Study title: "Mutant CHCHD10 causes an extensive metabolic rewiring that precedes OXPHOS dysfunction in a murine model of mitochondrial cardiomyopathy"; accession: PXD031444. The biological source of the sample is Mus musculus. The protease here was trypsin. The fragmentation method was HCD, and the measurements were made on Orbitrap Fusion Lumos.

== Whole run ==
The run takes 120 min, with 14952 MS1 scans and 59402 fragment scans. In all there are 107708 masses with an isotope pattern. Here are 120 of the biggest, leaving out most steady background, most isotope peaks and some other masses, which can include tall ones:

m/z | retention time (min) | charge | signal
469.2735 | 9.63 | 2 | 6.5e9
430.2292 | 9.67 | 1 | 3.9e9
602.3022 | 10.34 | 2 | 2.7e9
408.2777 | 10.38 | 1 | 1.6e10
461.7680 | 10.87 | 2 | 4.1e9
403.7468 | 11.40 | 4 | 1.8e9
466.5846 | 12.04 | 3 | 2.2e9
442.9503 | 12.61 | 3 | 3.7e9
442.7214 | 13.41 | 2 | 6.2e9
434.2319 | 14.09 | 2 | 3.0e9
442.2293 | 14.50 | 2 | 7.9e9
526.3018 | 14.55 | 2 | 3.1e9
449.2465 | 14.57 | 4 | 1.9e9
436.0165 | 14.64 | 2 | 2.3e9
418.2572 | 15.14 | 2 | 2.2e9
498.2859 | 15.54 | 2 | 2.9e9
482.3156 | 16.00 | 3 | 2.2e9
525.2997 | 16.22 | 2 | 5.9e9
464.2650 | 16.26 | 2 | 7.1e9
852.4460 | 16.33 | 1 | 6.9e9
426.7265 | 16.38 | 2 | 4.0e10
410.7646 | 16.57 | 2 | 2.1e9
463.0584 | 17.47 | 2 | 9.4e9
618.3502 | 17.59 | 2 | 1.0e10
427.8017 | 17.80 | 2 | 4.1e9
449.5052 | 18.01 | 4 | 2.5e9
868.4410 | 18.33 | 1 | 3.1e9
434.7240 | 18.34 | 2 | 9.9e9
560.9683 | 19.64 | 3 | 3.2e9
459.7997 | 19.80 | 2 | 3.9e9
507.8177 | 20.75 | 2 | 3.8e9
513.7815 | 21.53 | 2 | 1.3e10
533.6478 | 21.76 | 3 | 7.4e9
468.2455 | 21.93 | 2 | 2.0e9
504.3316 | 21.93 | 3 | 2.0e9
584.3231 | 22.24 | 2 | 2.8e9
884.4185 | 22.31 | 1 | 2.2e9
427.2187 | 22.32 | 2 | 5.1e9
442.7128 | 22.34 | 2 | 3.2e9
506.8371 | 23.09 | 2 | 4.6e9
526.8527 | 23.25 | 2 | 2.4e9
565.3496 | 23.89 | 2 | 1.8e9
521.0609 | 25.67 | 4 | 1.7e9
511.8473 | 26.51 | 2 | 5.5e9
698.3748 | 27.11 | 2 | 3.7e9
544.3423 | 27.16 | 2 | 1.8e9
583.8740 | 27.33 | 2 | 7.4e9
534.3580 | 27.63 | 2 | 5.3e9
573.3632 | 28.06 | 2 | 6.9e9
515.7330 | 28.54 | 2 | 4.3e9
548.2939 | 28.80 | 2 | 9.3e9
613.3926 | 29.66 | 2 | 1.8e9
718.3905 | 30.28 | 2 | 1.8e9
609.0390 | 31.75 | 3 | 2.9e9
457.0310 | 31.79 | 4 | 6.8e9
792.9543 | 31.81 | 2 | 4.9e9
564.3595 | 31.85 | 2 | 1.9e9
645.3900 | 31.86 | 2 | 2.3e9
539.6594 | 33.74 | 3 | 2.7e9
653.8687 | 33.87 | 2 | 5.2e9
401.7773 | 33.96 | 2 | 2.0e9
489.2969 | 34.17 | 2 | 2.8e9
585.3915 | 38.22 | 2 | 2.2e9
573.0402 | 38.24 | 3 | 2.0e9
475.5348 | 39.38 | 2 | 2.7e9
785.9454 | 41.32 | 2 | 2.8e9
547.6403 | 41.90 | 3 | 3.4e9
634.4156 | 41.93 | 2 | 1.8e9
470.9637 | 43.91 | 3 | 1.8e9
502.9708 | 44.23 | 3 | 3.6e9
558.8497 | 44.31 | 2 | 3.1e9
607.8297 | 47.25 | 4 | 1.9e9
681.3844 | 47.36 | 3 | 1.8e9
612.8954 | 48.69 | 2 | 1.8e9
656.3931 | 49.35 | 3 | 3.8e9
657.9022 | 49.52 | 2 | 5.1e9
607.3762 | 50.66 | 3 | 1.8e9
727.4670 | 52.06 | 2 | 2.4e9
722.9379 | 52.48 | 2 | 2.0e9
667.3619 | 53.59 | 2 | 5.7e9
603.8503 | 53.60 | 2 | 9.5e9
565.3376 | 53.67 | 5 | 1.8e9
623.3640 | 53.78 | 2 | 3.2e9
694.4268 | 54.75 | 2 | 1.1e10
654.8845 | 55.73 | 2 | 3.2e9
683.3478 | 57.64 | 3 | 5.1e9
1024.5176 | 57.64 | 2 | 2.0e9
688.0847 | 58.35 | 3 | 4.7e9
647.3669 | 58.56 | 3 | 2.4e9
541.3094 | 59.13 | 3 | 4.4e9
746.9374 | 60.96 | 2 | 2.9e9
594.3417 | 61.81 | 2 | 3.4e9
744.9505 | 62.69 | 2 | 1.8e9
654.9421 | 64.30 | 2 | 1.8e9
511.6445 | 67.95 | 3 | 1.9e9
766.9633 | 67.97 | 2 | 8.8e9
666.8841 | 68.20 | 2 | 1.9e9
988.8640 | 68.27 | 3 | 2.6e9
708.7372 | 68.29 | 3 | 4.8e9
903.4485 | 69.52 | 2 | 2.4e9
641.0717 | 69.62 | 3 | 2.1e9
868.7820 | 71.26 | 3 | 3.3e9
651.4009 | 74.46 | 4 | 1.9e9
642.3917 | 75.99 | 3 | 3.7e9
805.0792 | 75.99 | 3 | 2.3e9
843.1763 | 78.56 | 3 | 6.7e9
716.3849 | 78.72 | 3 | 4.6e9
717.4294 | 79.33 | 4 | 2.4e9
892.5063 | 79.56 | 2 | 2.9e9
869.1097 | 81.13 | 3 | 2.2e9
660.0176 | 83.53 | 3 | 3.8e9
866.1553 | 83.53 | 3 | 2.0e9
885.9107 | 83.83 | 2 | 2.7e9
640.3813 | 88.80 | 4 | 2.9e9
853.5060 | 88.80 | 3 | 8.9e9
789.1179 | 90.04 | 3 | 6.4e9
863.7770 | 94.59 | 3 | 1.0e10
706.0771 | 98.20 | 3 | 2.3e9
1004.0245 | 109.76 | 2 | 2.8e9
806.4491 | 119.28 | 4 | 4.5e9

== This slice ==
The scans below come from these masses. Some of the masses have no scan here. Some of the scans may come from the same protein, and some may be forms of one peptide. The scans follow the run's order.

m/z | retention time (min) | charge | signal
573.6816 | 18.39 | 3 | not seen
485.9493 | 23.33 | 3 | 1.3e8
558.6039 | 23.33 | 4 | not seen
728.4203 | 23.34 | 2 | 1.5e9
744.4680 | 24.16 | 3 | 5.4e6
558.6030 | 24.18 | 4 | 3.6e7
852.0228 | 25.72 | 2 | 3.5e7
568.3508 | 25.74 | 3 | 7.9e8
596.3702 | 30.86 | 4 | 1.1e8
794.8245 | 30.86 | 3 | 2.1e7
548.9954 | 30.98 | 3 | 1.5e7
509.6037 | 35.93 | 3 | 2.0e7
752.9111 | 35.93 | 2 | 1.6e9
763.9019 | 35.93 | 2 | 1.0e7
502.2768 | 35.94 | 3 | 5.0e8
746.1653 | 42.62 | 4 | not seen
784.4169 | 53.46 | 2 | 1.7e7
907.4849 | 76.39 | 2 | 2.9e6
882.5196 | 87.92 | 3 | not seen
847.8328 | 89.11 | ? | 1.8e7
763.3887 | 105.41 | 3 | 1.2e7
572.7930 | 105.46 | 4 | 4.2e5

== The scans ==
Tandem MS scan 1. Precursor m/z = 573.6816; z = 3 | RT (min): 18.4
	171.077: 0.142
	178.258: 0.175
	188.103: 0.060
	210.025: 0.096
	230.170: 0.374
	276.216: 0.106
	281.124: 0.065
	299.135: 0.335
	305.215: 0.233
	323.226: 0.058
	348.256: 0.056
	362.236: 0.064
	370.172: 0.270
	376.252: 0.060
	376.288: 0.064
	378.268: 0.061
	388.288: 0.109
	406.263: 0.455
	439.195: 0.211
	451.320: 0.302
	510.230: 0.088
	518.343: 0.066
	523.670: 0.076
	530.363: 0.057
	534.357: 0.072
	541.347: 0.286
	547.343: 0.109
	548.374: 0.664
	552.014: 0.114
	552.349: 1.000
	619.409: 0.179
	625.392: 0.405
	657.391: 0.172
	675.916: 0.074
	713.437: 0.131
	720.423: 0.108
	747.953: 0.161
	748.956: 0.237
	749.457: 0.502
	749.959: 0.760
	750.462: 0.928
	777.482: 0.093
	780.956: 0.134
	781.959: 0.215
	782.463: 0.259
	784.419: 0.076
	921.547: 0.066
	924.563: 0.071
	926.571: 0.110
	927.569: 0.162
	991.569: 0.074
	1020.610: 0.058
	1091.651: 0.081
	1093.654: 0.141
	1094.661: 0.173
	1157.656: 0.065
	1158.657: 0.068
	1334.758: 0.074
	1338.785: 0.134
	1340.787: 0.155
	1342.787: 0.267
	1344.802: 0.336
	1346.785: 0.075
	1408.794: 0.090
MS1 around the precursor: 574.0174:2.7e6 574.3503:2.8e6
Fragment annotation: y1 = 451.320; y4 = 784.419; y6^2 = 657.391; b1 = 406.263; y2-CH4SO = 534.357; y4-CH4SO = 720.423; y6-CH4SO^2 = 625.392; b5-H2O^2 = 552.349; a1 = 378.268; whole tag = 305.215
Interpretation: (+304.21)-TPK(+304.21)GEM(+15.99)K(+304.21) [strong]
From: Myosin light chain 3 (Myl3, P09542)

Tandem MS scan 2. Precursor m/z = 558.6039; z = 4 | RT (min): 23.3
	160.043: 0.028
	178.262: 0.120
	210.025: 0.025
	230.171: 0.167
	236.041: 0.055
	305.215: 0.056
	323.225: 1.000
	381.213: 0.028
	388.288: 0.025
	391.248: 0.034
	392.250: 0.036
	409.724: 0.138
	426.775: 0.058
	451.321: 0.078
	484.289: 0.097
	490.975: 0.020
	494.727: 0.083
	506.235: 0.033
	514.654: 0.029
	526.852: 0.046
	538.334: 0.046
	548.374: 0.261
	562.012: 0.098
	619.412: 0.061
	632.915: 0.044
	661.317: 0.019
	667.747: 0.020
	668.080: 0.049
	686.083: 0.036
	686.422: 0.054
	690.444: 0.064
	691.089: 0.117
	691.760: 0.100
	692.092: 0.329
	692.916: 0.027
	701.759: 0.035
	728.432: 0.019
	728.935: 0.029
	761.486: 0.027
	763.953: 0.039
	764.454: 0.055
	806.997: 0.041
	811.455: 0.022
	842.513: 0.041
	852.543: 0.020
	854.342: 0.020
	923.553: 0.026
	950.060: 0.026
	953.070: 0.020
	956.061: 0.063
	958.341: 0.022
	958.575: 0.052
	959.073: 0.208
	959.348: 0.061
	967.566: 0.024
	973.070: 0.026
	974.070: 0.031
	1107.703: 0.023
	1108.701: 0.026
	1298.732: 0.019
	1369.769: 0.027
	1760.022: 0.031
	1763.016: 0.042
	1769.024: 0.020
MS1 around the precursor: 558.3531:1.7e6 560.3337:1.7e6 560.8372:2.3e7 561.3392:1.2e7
Fragment annotation: y1 = 451.321; y2 = 548.374; y3 = 619.412; y4 = 690.444; y5 = 761.486; y7^2 = 632.915; b2 = 852.543; b2^2 = 426.775; b3 = 967.566; b3^2 = 484.289; b5^3 = 490.975; b6^3 = 514.654; b7^2 = 806.997; b7^3 = 538.334; b8^2 = 842.513; b8^3 = 562.012; whole tag = 305.215
Interpretation: (+304.21)-K(+304.21)DDAK(+304.21)AAAPK(+304.21) [very strong]
From: Myosin light chain 3 (Myl3, P09542)

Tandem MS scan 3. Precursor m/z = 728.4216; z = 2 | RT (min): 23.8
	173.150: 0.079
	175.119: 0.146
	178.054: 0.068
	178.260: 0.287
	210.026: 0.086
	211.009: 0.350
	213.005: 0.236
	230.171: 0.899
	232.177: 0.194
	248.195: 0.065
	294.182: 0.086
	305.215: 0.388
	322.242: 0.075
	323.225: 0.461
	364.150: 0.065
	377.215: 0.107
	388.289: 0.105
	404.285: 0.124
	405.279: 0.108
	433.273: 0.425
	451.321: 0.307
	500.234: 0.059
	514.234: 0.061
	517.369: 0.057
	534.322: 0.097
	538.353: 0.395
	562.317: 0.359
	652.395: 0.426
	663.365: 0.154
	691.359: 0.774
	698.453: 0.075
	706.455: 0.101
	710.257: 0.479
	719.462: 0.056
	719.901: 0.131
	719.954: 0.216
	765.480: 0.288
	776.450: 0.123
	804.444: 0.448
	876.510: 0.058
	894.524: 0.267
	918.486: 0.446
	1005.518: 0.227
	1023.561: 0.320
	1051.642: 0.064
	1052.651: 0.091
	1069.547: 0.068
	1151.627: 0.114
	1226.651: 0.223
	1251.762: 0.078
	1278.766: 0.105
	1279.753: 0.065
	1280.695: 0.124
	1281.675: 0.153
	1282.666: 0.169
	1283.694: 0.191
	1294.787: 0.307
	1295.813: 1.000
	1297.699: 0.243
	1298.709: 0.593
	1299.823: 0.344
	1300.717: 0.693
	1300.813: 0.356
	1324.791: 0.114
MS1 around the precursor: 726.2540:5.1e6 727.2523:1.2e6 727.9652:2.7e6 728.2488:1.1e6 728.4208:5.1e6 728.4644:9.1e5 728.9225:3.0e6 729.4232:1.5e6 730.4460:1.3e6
Fragment annotation: y1 = 451.321; y2 = 538.353; y3 = 652.395; y4 = 765.480; y5 = 894.524; y6 = 1023.561; b1 = 433.273; b2 = 562.317; b3 = 691.359; b4 = 804.444; b5 = 918.486; b6 = 1005.518; y5-H2O = 876.510; a1 = 405.279; a2 = 534.322; a3 = 663.365; a4 = 776.450; precursor-NH3^2 = 719.901; whole tag = 305.215
Interpretation: (+304.21)-QEELNSK(+304.21) [very strong]
From: Myosin light chain 3 (Myl3, P09542)

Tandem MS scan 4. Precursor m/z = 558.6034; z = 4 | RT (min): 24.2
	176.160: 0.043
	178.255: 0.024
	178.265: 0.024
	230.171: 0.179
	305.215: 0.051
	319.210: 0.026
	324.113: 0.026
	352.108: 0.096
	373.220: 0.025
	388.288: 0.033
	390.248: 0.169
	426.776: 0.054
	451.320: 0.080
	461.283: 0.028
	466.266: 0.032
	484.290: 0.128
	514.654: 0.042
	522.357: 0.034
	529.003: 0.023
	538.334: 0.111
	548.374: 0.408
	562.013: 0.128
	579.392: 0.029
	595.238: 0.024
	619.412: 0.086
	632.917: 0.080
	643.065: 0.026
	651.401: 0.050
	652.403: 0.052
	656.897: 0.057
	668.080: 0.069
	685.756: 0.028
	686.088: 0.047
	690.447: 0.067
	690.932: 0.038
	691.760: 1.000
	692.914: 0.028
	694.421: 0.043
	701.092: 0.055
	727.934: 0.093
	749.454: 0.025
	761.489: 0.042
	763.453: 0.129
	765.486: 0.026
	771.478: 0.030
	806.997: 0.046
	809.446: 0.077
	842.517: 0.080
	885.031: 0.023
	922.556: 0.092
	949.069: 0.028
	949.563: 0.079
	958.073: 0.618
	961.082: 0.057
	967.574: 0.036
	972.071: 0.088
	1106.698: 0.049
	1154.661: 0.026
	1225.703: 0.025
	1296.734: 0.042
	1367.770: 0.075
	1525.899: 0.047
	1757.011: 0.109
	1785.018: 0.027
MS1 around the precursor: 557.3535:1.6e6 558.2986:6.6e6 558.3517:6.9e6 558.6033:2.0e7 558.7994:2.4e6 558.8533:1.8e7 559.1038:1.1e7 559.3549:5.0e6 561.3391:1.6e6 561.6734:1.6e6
The same precursor as scan 2. Shared peaks include scan 2's b8^2, b8^3, y1, y2, y3, y4, y5 and y7^2.
Fragment annotation: y1 = 451.320; y2 = 548.374; y3 = 619.412; y4 = 690.447; y5 = 761.489; y7^2 = 632.917; b2^2 = 426.776; b3 = 967.574; b3^2 = 484.290; b6^2 = 771.478; b6^3 = 514.654; b7^2 = 806.997; b7^3 = 538.334; b8^2 = 842.517; b8^3 = 562.013; b3-H2O = 949.563; whole tag = 305.215
Interpretation: (+304.21)-K(+304.21)DDAK(+304.21)AAAPK(+304.21) [very strong]
From: Myosin light chain 3 (Myl3, P09542)

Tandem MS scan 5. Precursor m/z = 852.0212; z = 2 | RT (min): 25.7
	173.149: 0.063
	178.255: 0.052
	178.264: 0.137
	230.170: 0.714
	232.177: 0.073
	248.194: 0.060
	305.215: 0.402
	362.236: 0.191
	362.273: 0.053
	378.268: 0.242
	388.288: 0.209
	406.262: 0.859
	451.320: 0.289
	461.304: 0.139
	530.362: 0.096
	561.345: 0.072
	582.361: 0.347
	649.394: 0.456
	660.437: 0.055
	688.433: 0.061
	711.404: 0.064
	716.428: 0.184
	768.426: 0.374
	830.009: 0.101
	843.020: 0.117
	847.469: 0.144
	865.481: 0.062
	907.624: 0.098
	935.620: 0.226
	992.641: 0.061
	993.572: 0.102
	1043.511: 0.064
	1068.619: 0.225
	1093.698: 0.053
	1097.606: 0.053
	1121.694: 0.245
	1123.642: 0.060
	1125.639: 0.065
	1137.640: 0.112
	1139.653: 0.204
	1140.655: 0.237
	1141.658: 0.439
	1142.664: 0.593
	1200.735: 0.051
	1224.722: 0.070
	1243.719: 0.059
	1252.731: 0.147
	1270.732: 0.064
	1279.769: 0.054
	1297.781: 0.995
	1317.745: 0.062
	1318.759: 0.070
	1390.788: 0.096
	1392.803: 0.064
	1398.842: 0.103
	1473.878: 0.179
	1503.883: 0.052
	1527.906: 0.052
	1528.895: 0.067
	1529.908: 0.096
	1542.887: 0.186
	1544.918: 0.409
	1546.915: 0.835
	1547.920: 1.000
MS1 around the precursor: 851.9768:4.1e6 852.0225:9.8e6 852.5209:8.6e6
Relative to scan 1, the neutral mass is about 16.00 Da lighter. Shared peaks include that scan's b1 and y1. Shifted by that mass, divided by the ion's charge: that scan's y4 to 768.426, y6^2 to 649.394.
Fragment annotation: y1 = 451.320; y2 = 582.361; y3 = 711.404; y4 = 768.426; y5 = 1200.735; y6 = 1297.781; y6^2 = 649.394; b1 = 406.262; b3 = 935.620; b4 = 992.641; b5^2 = 561.345; b6 = 1252.731; y6-H2O = 1279.769; a1 = 378.268; a3 = 907.624; a6 = 1224.722; precursor-H2O^2 = 843.020; internal PK(+304.21)GE = 716.428; internal PK(+304.21)GEM = 847.469; whole tag = 305.215
Interpretation: (+304.21)-TPK(+304.21)GEMK(+304.21) [very strong]
From: Myosin light chain 3 (Myl3, P09542)

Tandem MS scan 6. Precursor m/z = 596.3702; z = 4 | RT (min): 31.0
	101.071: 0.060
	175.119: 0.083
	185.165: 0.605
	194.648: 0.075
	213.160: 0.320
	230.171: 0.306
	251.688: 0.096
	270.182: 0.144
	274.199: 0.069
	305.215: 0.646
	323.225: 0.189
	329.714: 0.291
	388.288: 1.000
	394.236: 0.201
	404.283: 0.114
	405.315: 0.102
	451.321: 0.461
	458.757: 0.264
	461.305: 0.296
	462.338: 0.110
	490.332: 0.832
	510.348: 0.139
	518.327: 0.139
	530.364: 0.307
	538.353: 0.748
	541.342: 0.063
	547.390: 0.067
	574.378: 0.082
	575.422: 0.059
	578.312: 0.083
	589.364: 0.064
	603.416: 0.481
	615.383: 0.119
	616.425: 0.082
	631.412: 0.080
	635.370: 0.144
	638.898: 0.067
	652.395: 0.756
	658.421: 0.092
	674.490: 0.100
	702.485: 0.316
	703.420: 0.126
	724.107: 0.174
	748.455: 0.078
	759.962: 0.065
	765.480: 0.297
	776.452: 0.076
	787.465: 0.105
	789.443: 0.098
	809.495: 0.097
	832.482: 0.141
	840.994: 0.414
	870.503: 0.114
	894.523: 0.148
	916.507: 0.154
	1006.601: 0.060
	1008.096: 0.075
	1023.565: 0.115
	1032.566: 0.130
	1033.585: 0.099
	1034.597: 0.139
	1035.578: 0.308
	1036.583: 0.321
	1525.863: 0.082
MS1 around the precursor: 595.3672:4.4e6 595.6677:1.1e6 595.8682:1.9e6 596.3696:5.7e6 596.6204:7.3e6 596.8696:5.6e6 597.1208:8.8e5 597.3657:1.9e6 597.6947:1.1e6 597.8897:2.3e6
Against scan 3, the neutral mass is about 926.62 Da heavier. Recurring here: scan 3's y1, y2, y3, y4, y5 and y6.
Fragment annotation: y1 = 451.321; y2 = 538.353; y3 = 652.395; y4 = 765.480; y5 = 894.523; y6 = 1023.565; y9^2 = 840.994; y11^3 = 724.107; b2 = 213.160; b3 = 270.182; b4 = 702.485; b6^2 = 616.425; b9^2 = 809.495; y3-NH3 = 635.370; y4-NH3 = 748.455; y9-NH3^2 = 832.482; a2 = 185.165; a4 = 674.490; internal LGK(+304.21) = 603.416; internal PK(+304.21)Q = 658.421; internal PK(+304.21)QE = 787.465; internal PK(+304.21)QEE = 916.507; imm Q = 101.071; whole tag = 305.215
Interpretation: VLGK(+304.21)PK(+304.21)QEELNSK(+304.21) [very strong]
From: Myosin light chain 3 (Myl3, P09542)

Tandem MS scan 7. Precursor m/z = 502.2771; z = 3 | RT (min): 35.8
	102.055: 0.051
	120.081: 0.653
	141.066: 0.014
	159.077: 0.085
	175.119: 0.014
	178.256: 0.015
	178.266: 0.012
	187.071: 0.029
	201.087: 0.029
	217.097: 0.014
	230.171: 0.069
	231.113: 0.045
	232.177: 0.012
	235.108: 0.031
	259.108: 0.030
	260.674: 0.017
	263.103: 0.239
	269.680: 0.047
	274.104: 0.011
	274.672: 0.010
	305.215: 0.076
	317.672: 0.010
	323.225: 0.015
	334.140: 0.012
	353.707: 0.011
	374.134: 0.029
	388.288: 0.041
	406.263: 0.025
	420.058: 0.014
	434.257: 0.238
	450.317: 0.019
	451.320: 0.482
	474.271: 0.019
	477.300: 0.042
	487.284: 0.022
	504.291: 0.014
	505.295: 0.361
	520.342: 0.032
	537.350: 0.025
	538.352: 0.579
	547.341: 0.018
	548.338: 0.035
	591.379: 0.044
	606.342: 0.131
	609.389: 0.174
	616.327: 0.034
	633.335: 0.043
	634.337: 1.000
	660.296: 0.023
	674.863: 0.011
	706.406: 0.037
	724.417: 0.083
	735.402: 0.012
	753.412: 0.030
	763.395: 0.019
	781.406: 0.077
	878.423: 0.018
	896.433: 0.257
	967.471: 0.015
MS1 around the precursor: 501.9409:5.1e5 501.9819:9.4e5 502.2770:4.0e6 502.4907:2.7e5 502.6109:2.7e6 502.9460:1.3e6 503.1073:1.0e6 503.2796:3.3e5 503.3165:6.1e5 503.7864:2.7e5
Fragment annotation: y1 = 451.320; y2 = 538.352; y2^2 = 269.680; y3 = 609.389; y4 = 724.417; b1 = 434.257; b2 = 505.295; b3 = 634.337; b4 = 781.406; b5 = 896.433; b6 = 967.471; y2-H2O = 520.342; y2-H2O^2 = 260.674; y3-H2O = 591.379; y4-H2O = 706.406; y4-H2O^2 = 353.707; b2-H2O = 487.284; b3-H2O = 616.327; b4-H2O = 763.395; b5-H2O = 878.423; a1 = 406.263; a2 = 477.300; a3 = 606.342; a4 = 753.412; internal AS-H2O = 141.066; internal AS = 159.077; internal DA = 187.071; internal AE = 201.087; internal FD-CO = 235.108; internal FD = 263.103; internal DAS = 274.104; internal FDA = 334.140; imm E = 102.055; imm F = 120.081; whole tag = 305.215
Interpretation: (+304.21)-EAEFDASK(+304.21) [very strong]
From: Myosin light chain 3 (Myl3, P09542)

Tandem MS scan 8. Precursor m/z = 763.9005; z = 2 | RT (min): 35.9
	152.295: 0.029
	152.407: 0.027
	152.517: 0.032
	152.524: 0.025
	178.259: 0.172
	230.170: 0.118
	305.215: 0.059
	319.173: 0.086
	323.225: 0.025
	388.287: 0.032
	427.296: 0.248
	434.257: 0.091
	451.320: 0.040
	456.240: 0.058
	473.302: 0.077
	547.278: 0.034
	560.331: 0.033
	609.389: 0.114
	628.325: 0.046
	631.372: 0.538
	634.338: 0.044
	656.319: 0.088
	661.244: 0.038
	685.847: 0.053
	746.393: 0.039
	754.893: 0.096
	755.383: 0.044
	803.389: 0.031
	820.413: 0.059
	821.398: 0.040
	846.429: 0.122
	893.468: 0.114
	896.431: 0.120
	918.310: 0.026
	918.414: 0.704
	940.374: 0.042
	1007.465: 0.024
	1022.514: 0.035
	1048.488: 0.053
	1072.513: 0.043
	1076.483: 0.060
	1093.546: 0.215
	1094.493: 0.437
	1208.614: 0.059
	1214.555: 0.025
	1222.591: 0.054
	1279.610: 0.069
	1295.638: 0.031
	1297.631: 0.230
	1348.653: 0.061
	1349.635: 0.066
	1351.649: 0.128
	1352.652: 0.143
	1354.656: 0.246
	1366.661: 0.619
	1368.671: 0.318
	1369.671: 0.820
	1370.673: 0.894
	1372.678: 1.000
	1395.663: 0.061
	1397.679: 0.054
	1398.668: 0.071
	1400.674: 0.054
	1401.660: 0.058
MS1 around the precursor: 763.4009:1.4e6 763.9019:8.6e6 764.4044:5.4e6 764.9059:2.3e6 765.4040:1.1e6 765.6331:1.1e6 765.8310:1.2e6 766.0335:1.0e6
Compared with scan 7, the neutral mass is about 21.98 Da heavier. The peaks in common include scan 7's b1, b3, y1 and y3. Shifted by that mass: scan 7's b5 to 918.414, y4 to 746.393.
Fragment annotation: y1 = 451.320; y3 = 609.389; y4 = 746.393; y5 = 893.468; y6 = 1022.514; y7 = 1093.546; y7^2 = 547.278; b1 = 434.257; b3 = 634.338; b5 = 918.414; b7 = 1076.483; a7 = 1048.488; precursor-H2O^2 = 754.893; precursor-NH3^2 = 755.383; whole tag = 305.215
Interpretation: (+304.21)-EAEFDASK(+304.21) + a sodium ion in place of a proton (+21.982 Da) (site open) [strong]
From: Myosin light chain 3 (Myl3, P09542)

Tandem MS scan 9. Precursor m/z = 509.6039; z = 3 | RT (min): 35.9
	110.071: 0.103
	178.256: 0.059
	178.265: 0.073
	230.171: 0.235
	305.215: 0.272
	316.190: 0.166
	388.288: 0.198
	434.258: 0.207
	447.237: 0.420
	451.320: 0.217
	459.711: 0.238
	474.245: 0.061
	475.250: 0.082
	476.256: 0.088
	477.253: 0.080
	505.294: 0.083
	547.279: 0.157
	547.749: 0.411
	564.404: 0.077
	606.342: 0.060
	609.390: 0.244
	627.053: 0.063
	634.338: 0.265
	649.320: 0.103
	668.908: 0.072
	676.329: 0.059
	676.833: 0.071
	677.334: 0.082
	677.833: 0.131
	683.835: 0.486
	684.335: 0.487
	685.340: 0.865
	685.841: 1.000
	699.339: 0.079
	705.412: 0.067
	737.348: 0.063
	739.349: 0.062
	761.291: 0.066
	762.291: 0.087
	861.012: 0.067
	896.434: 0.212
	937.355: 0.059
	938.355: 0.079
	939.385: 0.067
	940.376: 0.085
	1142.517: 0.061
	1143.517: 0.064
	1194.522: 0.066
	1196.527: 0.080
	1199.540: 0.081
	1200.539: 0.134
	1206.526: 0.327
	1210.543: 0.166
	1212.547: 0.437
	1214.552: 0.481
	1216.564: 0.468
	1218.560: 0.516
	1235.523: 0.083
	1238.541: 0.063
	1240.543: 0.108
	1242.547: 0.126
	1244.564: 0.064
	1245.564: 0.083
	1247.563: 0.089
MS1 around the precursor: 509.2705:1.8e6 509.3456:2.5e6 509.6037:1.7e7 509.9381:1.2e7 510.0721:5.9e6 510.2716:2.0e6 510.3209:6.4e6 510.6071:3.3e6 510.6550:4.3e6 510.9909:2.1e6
Fragment annotation: y1 = 451.320; y3 = 609.390; y5^2 = 447.237; y7^2 = 547.279; b1 = 434.258; b2 = 505.294; b3 = 634.338; a3 = 606.342; whole tag = 305.215
Interpretation: (+304.21)-EAEFDASK(+304.21) with a sodium ion in place of a proton (+21.982 Da); the site is not settled [weak]
From: Myosin light chain 3 (Myl3, P09542), if the peptide is right

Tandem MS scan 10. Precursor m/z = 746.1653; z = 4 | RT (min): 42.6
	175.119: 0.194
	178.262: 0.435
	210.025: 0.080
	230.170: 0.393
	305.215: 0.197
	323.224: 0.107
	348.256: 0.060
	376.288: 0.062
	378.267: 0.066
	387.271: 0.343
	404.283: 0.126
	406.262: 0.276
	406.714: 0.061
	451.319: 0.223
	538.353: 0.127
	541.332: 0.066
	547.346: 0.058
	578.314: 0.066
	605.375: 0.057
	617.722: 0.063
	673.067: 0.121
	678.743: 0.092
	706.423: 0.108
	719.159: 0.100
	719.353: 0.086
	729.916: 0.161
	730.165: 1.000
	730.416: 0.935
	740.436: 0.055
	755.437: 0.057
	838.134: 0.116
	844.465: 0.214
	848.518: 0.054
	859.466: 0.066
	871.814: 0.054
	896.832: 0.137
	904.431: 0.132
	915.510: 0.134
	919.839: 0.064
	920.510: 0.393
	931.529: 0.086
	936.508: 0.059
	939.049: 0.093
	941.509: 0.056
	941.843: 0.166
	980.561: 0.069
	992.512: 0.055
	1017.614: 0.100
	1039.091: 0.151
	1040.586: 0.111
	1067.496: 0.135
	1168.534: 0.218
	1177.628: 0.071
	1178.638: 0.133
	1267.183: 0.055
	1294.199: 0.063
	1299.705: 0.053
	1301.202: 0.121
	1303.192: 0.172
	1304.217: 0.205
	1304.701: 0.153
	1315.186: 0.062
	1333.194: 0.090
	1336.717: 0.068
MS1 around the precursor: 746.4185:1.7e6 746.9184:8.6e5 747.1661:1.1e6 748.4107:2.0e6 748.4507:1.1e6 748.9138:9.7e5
Fragment annotation: y1 = 175.119; y3 = 387.271; y6 = 719.353; y8 = 904.431; y9 = 1067.496; y10 = 1168.534; y17^3 = 859.466; b1 = 406.262; b8^3 = 605.375; b17^3 = 936.508; a1 = 378.267; precursor-CH4SO^4 = 730.165; whole tag = 305.215; precursor-CH4SO^4 isotope = 730.416
Interpretation: (+304.21)-TPK(+304.21)GEM(+15.99)K(+304.21)ITYGQC(+57.02)GDVLR [strong]
From: Myosin light chain 3 (Myl3, P09542)

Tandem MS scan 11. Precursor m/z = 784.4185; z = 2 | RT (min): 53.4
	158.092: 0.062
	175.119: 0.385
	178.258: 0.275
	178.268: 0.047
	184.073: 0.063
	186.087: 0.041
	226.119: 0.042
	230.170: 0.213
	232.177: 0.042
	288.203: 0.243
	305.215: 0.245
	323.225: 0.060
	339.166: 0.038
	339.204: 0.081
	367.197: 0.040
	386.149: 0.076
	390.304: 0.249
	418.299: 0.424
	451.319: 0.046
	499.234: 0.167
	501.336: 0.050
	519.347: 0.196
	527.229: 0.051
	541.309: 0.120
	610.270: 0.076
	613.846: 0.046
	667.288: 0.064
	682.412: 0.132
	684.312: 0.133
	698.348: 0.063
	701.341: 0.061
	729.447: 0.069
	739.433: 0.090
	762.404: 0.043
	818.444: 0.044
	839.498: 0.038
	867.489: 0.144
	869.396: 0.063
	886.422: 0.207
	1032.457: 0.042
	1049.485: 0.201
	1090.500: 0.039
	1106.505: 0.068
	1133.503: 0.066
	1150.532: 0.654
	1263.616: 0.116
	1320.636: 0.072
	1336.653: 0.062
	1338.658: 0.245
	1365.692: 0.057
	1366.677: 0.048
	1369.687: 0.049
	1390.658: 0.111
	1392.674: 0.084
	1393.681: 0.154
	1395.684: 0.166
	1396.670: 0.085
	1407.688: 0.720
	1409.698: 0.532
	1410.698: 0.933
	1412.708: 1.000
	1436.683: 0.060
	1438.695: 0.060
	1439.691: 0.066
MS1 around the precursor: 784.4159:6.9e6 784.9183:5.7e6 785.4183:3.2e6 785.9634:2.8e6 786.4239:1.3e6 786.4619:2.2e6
Fragment annotation: y1 = 175.119; y2 = 288.203; y5 = 541.309; y6 = 701.341; y8 = 886.422; y9 = 1049.485; y10 = 1150.532; b1 = 418.299; b2 = 519.347; b3 = 682.412; b4 = 739.433; b5 = 867.489; y1-NH3 = 158.092; y6-NH3 = 684.312; y8-NH3 = 869.396; y9-NH3 = 1032.457; y10-NH3 = 1133.503; b2-H2O = 501.336; a1 = 390.304; a5 = 839.498; internal GD(-18.01)VL = 367.197; whole tag = 305.215
Interpretation: (+304.21)-ITYGQC(+57.02)GD(-18.01)VLR [strong]
From: Myosin light chain 3 (Myl3, P09542) (or a close relative)

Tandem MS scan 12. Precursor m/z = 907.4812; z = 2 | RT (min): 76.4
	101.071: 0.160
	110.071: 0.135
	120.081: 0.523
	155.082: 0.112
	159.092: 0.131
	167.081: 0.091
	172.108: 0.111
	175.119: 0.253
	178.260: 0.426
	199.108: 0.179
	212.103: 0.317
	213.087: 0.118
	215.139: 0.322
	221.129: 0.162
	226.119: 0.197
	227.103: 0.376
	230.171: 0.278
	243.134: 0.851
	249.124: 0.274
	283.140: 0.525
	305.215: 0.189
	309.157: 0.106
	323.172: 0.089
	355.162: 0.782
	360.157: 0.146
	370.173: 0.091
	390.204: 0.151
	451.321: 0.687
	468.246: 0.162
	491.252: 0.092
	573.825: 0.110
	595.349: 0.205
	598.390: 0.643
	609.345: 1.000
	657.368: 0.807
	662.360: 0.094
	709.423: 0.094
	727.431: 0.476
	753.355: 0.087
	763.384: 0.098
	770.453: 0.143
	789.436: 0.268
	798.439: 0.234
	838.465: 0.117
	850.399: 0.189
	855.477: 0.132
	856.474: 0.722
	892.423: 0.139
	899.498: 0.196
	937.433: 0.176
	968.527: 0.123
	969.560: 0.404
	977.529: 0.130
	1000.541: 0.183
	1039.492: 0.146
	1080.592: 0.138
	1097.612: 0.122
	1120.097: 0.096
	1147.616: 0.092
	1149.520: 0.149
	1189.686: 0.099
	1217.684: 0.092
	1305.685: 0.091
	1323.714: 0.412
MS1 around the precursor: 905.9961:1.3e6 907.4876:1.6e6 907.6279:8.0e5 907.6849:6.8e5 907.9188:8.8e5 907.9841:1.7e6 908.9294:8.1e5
Fragment annotation: y1 = 451.321; y2 = 598.390; y3 = 727.431; y4 = 856.474; y5 = 969.560; y6 = 1097.612; y8 = 1323.714; y8^2 = 662.360; b2 = 243.134; b3 = 390.204; b4 = 491.252; y3-H2O = 709.423; y4-H2O = 838.465; y6-NH3 = 1080.592; a2 = 215.139; internal PEQ = 355.162; internal PEQI = 468.246; imm Q = 101.071; imm F = 120.081; whole tag = 305.215
Interpretation: IEFTPEQIEEFK(+304.21) [very strong]
From: Myosin light chain 3 (Myl3, P09542)

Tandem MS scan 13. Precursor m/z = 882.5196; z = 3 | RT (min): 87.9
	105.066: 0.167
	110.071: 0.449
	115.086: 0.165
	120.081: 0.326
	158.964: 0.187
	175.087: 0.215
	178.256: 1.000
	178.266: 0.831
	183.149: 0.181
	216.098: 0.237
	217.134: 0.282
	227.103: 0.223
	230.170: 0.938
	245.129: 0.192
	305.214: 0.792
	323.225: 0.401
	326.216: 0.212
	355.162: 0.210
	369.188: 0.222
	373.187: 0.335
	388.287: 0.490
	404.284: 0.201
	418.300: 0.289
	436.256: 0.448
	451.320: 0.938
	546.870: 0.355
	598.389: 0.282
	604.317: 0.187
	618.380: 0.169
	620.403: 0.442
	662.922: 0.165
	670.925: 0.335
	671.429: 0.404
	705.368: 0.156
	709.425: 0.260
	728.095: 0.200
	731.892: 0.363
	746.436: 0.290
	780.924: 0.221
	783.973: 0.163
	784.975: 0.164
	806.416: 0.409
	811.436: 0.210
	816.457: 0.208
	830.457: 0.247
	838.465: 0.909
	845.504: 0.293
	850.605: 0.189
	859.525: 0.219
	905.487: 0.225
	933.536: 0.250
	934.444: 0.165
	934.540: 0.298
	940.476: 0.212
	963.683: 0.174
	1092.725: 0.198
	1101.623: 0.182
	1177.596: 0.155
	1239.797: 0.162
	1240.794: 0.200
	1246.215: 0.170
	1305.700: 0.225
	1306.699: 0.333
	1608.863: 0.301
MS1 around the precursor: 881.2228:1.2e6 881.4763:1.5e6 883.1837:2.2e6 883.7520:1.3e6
Fragment annotation: y1 = 451.320; y2 = 598.389; y3 = 709.425; y4 = 838.465; y8 = 1305.700; b1 = 418.300; b2 = 850.605; b3 = 963.683; b4 = 1092.725; b4^2 = 546.870; b5 = 1239.797; b5^2 = 620.403; b6^2 = 670.925; b8^2 = 783.973; y5-H2O = 933.536; internal PEQ = 355.162; imm F = 120.081; whole tag = 305.214; b6^2 isotope = 671.429; b5 isotope = 1240.794; y8 isotope = 1306.699
Interpretation: (+304.21)-IK(+304.21)IEFTPEQIEE(-18.01)FK(+304.21) [moderate]; alternatively (+304.21)-IK(+304.21)IEFTPEQIE(-18.01)EFK(+304.21) [very weak]
From: Myosin light chain 3 (Myl3, P09542)

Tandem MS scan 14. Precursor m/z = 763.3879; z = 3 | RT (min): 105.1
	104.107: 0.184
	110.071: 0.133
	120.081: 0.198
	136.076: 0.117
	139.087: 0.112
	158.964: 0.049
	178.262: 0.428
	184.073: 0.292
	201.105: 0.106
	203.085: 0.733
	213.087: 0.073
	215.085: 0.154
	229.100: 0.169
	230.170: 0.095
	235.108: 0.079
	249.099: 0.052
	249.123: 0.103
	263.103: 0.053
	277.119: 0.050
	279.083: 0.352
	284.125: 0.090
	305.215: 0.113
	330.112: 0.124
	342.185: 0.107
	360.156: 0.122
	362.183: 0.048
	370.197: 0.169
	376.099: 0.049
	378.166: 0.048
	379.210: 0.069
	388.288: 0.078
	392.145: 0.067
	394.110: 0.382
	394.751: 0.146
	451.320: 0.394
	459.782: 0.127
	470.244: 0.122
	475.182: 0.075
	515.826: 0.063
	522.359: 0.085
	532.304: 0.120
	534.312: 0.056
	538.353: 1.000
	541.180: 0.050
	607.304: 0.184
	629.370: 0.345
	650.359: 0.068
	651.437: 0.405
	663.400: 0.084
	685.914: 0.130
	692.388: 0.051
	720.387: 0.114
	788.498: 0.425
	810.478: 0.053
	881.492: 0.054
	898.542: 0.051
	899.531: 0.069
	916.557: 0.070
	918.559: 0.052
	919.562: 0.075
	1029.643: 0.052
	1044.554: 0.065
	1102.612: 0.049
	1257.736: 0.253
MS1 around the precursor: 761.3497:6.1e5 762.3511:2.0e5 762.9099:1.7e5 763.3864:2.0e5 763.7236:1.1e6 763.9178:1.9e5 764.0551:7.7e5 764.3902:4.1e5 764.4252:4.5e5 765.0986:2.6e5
Fragment annotation: y1 = 451.320; y2 = 538.353; y3 = 651.437; y4 = 788.498; y4^2 = 394.751; y5 = 916.557; y6 = 1029.643; y8 = 1257.736; y8^2 = 629.370; y9^2 = 685.914; b2 = 279.083; b3 = 394.110; b4 = 541.180; y5-H2O = 898.542; y5-NH3 = 899.531; b2-CH4SO = 215.085; b3-CH4SO = 330.112; b3-H2O = 376.099; internal PM-CO = 201.105; internal PM = 229.100; internal DF-CO = 235.108; internal TF = 249.123; internal DF = 263.103; internal FE = 277.119; internal LPM = 342.185; internal FET-H2O = 360.156; internal FET = 378.166; internal LQH = 379.210; internal DFE = 392.145; internal PMLQ = 470.244; internal PMLQH = 607.304; internal PMLQHI = 720.387; imm H = 110.071; imm F = 120.081; whole tag = 305.215
Interpretation: M(+15.99)MDFETFLPMLQHISK(+304.21) [moderate]; alternatively MM(+15.99)DFETFLPMLQHISK(+304.21) [very weak]
From: Myosin light chain 3 (Myl3, P09542)

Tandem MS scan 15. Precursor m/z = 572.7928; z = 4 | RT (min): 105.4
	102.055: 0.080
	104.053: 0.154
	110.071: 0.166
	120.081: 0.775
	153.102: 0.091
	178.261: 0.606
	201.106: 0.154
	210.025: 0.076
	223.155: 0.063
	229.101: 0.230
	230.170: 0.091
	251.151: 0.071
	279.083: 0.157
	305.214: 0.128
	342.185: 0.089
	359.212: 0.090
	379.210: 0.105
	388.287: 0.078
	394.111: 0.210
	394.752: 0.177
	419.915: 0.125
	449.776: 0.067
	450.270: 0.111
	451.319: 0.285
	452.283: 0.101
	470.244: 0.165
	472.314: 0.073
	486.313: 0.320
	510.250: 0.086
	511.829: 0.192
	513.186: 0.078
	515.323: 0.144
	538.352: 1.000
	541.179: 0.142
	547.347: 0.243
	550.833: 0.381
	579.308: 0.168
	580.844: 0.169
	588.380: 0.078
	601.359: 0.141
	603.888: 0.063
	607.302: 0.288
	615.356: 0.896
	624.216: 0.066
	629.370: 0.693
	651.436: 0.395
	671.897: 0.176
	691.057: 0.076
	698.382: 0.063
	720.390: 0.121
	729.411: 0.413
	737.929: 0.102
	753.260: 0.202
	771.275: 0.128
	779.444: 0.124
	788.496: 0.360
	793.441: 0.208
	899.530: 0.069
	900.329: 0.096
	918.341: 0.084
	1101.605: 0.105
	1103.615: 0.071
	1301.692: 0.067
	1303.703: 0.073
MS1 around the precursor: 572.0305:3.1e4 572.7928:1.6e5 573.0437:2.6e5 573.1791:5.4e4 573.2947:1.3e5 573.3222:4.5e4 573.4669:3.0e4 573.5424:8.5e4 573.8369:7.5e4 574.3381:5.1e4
Fragment annotation: y1 = 451.319; y2 = 538.352; y3 = 651.436; y4 = 788.496; y4^2 = 394.752; y6^2 = 515.323; y7^2 = 580.844; y8^2 = 629.370; y8^3 = 419.915; b2 = 279.083; b3 = 394.111; b4 = 541.179; b6 = 771.275; b7 = 918.341; y5-NH3 = 899.530; y5-H2O^2 = 449.776; y5-NH3^2 = 450.270; b6-H2O = 753.260; b7-H2O = 900.329; a4 = 513.186; internal PM-CO = 201.106; internal HI-CO = 223.155; internal PM = 229.101; internal HI = 251.151; internal LPM = 342.185; internal LQH = 379.210; internal PMLQ = 470.244; internal MLQH = 510.250; internal PMLQH = 607.302; internal PMLQHI = 720.390; imm E = 102.055; imm M = 104.053; imm H = 110.071; imm F = 120.081; whole tag = 305.214
Interpretation: M(+15.99)MDFETFLPMLQHISK(+304.21) [weak]; alternatively MM(+15.99)DFETFLPMLQHISK(+304.21) [weak]
From: Myosin light chain 3 (Myl3, P09542)

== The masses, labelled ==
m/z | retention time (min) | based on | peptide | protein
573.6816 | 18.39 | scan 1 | (+304.21)-TPK(+304.21)GEM(+15.99)K(+304.21) | Myl3
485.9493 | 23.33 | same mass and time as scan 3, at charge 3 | (+304.21)-QEELNSK(+304.21) | Myl3
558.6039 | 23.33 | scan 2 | (+304.21)-K(+304.21)DDAK(+304.21)AAAPK(+304.21) | Myl3
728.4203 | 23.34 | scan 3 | (+304.21)-QEELNSK(+304.21) | Myl3
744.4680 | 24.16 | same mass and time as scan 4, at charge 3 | (+304.21)-K(+304.21)DDAK(+304.21)AAAPK(+304.21) | Myl3
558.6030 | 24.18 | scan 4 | (+304.21)-K(+304.21)DDAK(+304.21)AAAPK(+304.21) | Myl3
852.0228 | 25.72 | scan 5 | (+304.21)-TPK(+304.21)GEMK(+304.21) | Myl3
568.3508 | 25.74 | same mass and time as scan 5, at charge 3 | (+304.21)-TPK(+304.21)GEMK(+304.21) | Myl3
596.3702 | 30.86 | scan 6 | VLGK(+304.21)PK(+304.21)QEELNSK(+304.21) | Myl3
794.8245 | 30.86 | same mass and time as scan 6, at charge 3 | VLGK(+304.21)PK(+304.21)QEELNSK(+304.21) | Myl3
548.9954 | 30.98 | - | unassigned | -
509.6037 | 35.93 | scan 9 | (+304.21)-EAEFDASK(+304.21) + a sodium ion in place of a proton (+21.982 Da) (site open) (only a guess) | Myl3, if the peptide is right
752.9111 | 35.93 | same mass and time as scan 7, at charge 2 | (+304.21)-EAEFDASK(+304.21) | Myl3
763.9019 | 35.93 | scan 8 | (+304.21)-EAEFDASK(+304.21) and a sodium ion in place of a proton (+21.982 Da), position not fixed by the fragments | Myl3
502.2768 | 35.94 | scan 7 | (+304.21)-EAEFDASK(+304.21) | Myl3
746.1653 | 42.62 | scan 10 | (+304.21)-TPK(+304.21)GEM(+15.99)K(+304.21)ITYGQC(+57.02)GDVLR | Myl3
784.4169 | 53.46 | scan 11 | (+304.21)-ITYGQC(+57.02)GD(-18.01)VLR | Myl3 (or a close relative)
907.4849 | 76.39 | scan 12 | IEFTPEQIEEFK(+304.21) | Myl3
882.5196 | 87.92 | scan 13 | (+304.21)-IK(+304.21)IEFTPEQIEE(-18.01)FK(+304.21) (site uncertain) | Myl3
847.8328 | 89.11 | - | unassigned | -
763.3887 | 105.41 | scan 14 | M(+15.99)MDFETFLPMLQHISK(+304.21) (site uncertain) | Myl3
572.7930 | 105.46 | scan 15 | M(+15.99)MDFETFLPMLQHISK(+304.21) (site uncertain) | Myl3

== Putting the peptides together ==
- Scans 1, 2, 3, 4, 5, 6, 7, 8, 10, 11, 12, 13, 14 and 15: 10 peptides of Myosin light chain 3 (Myl3, P09542). These scans cover residues 10-19, 43-64, 73-90 and 104-132 of its 204 residues. 1 of the peptides could also come from a close relative. Scan 9 may belong here too.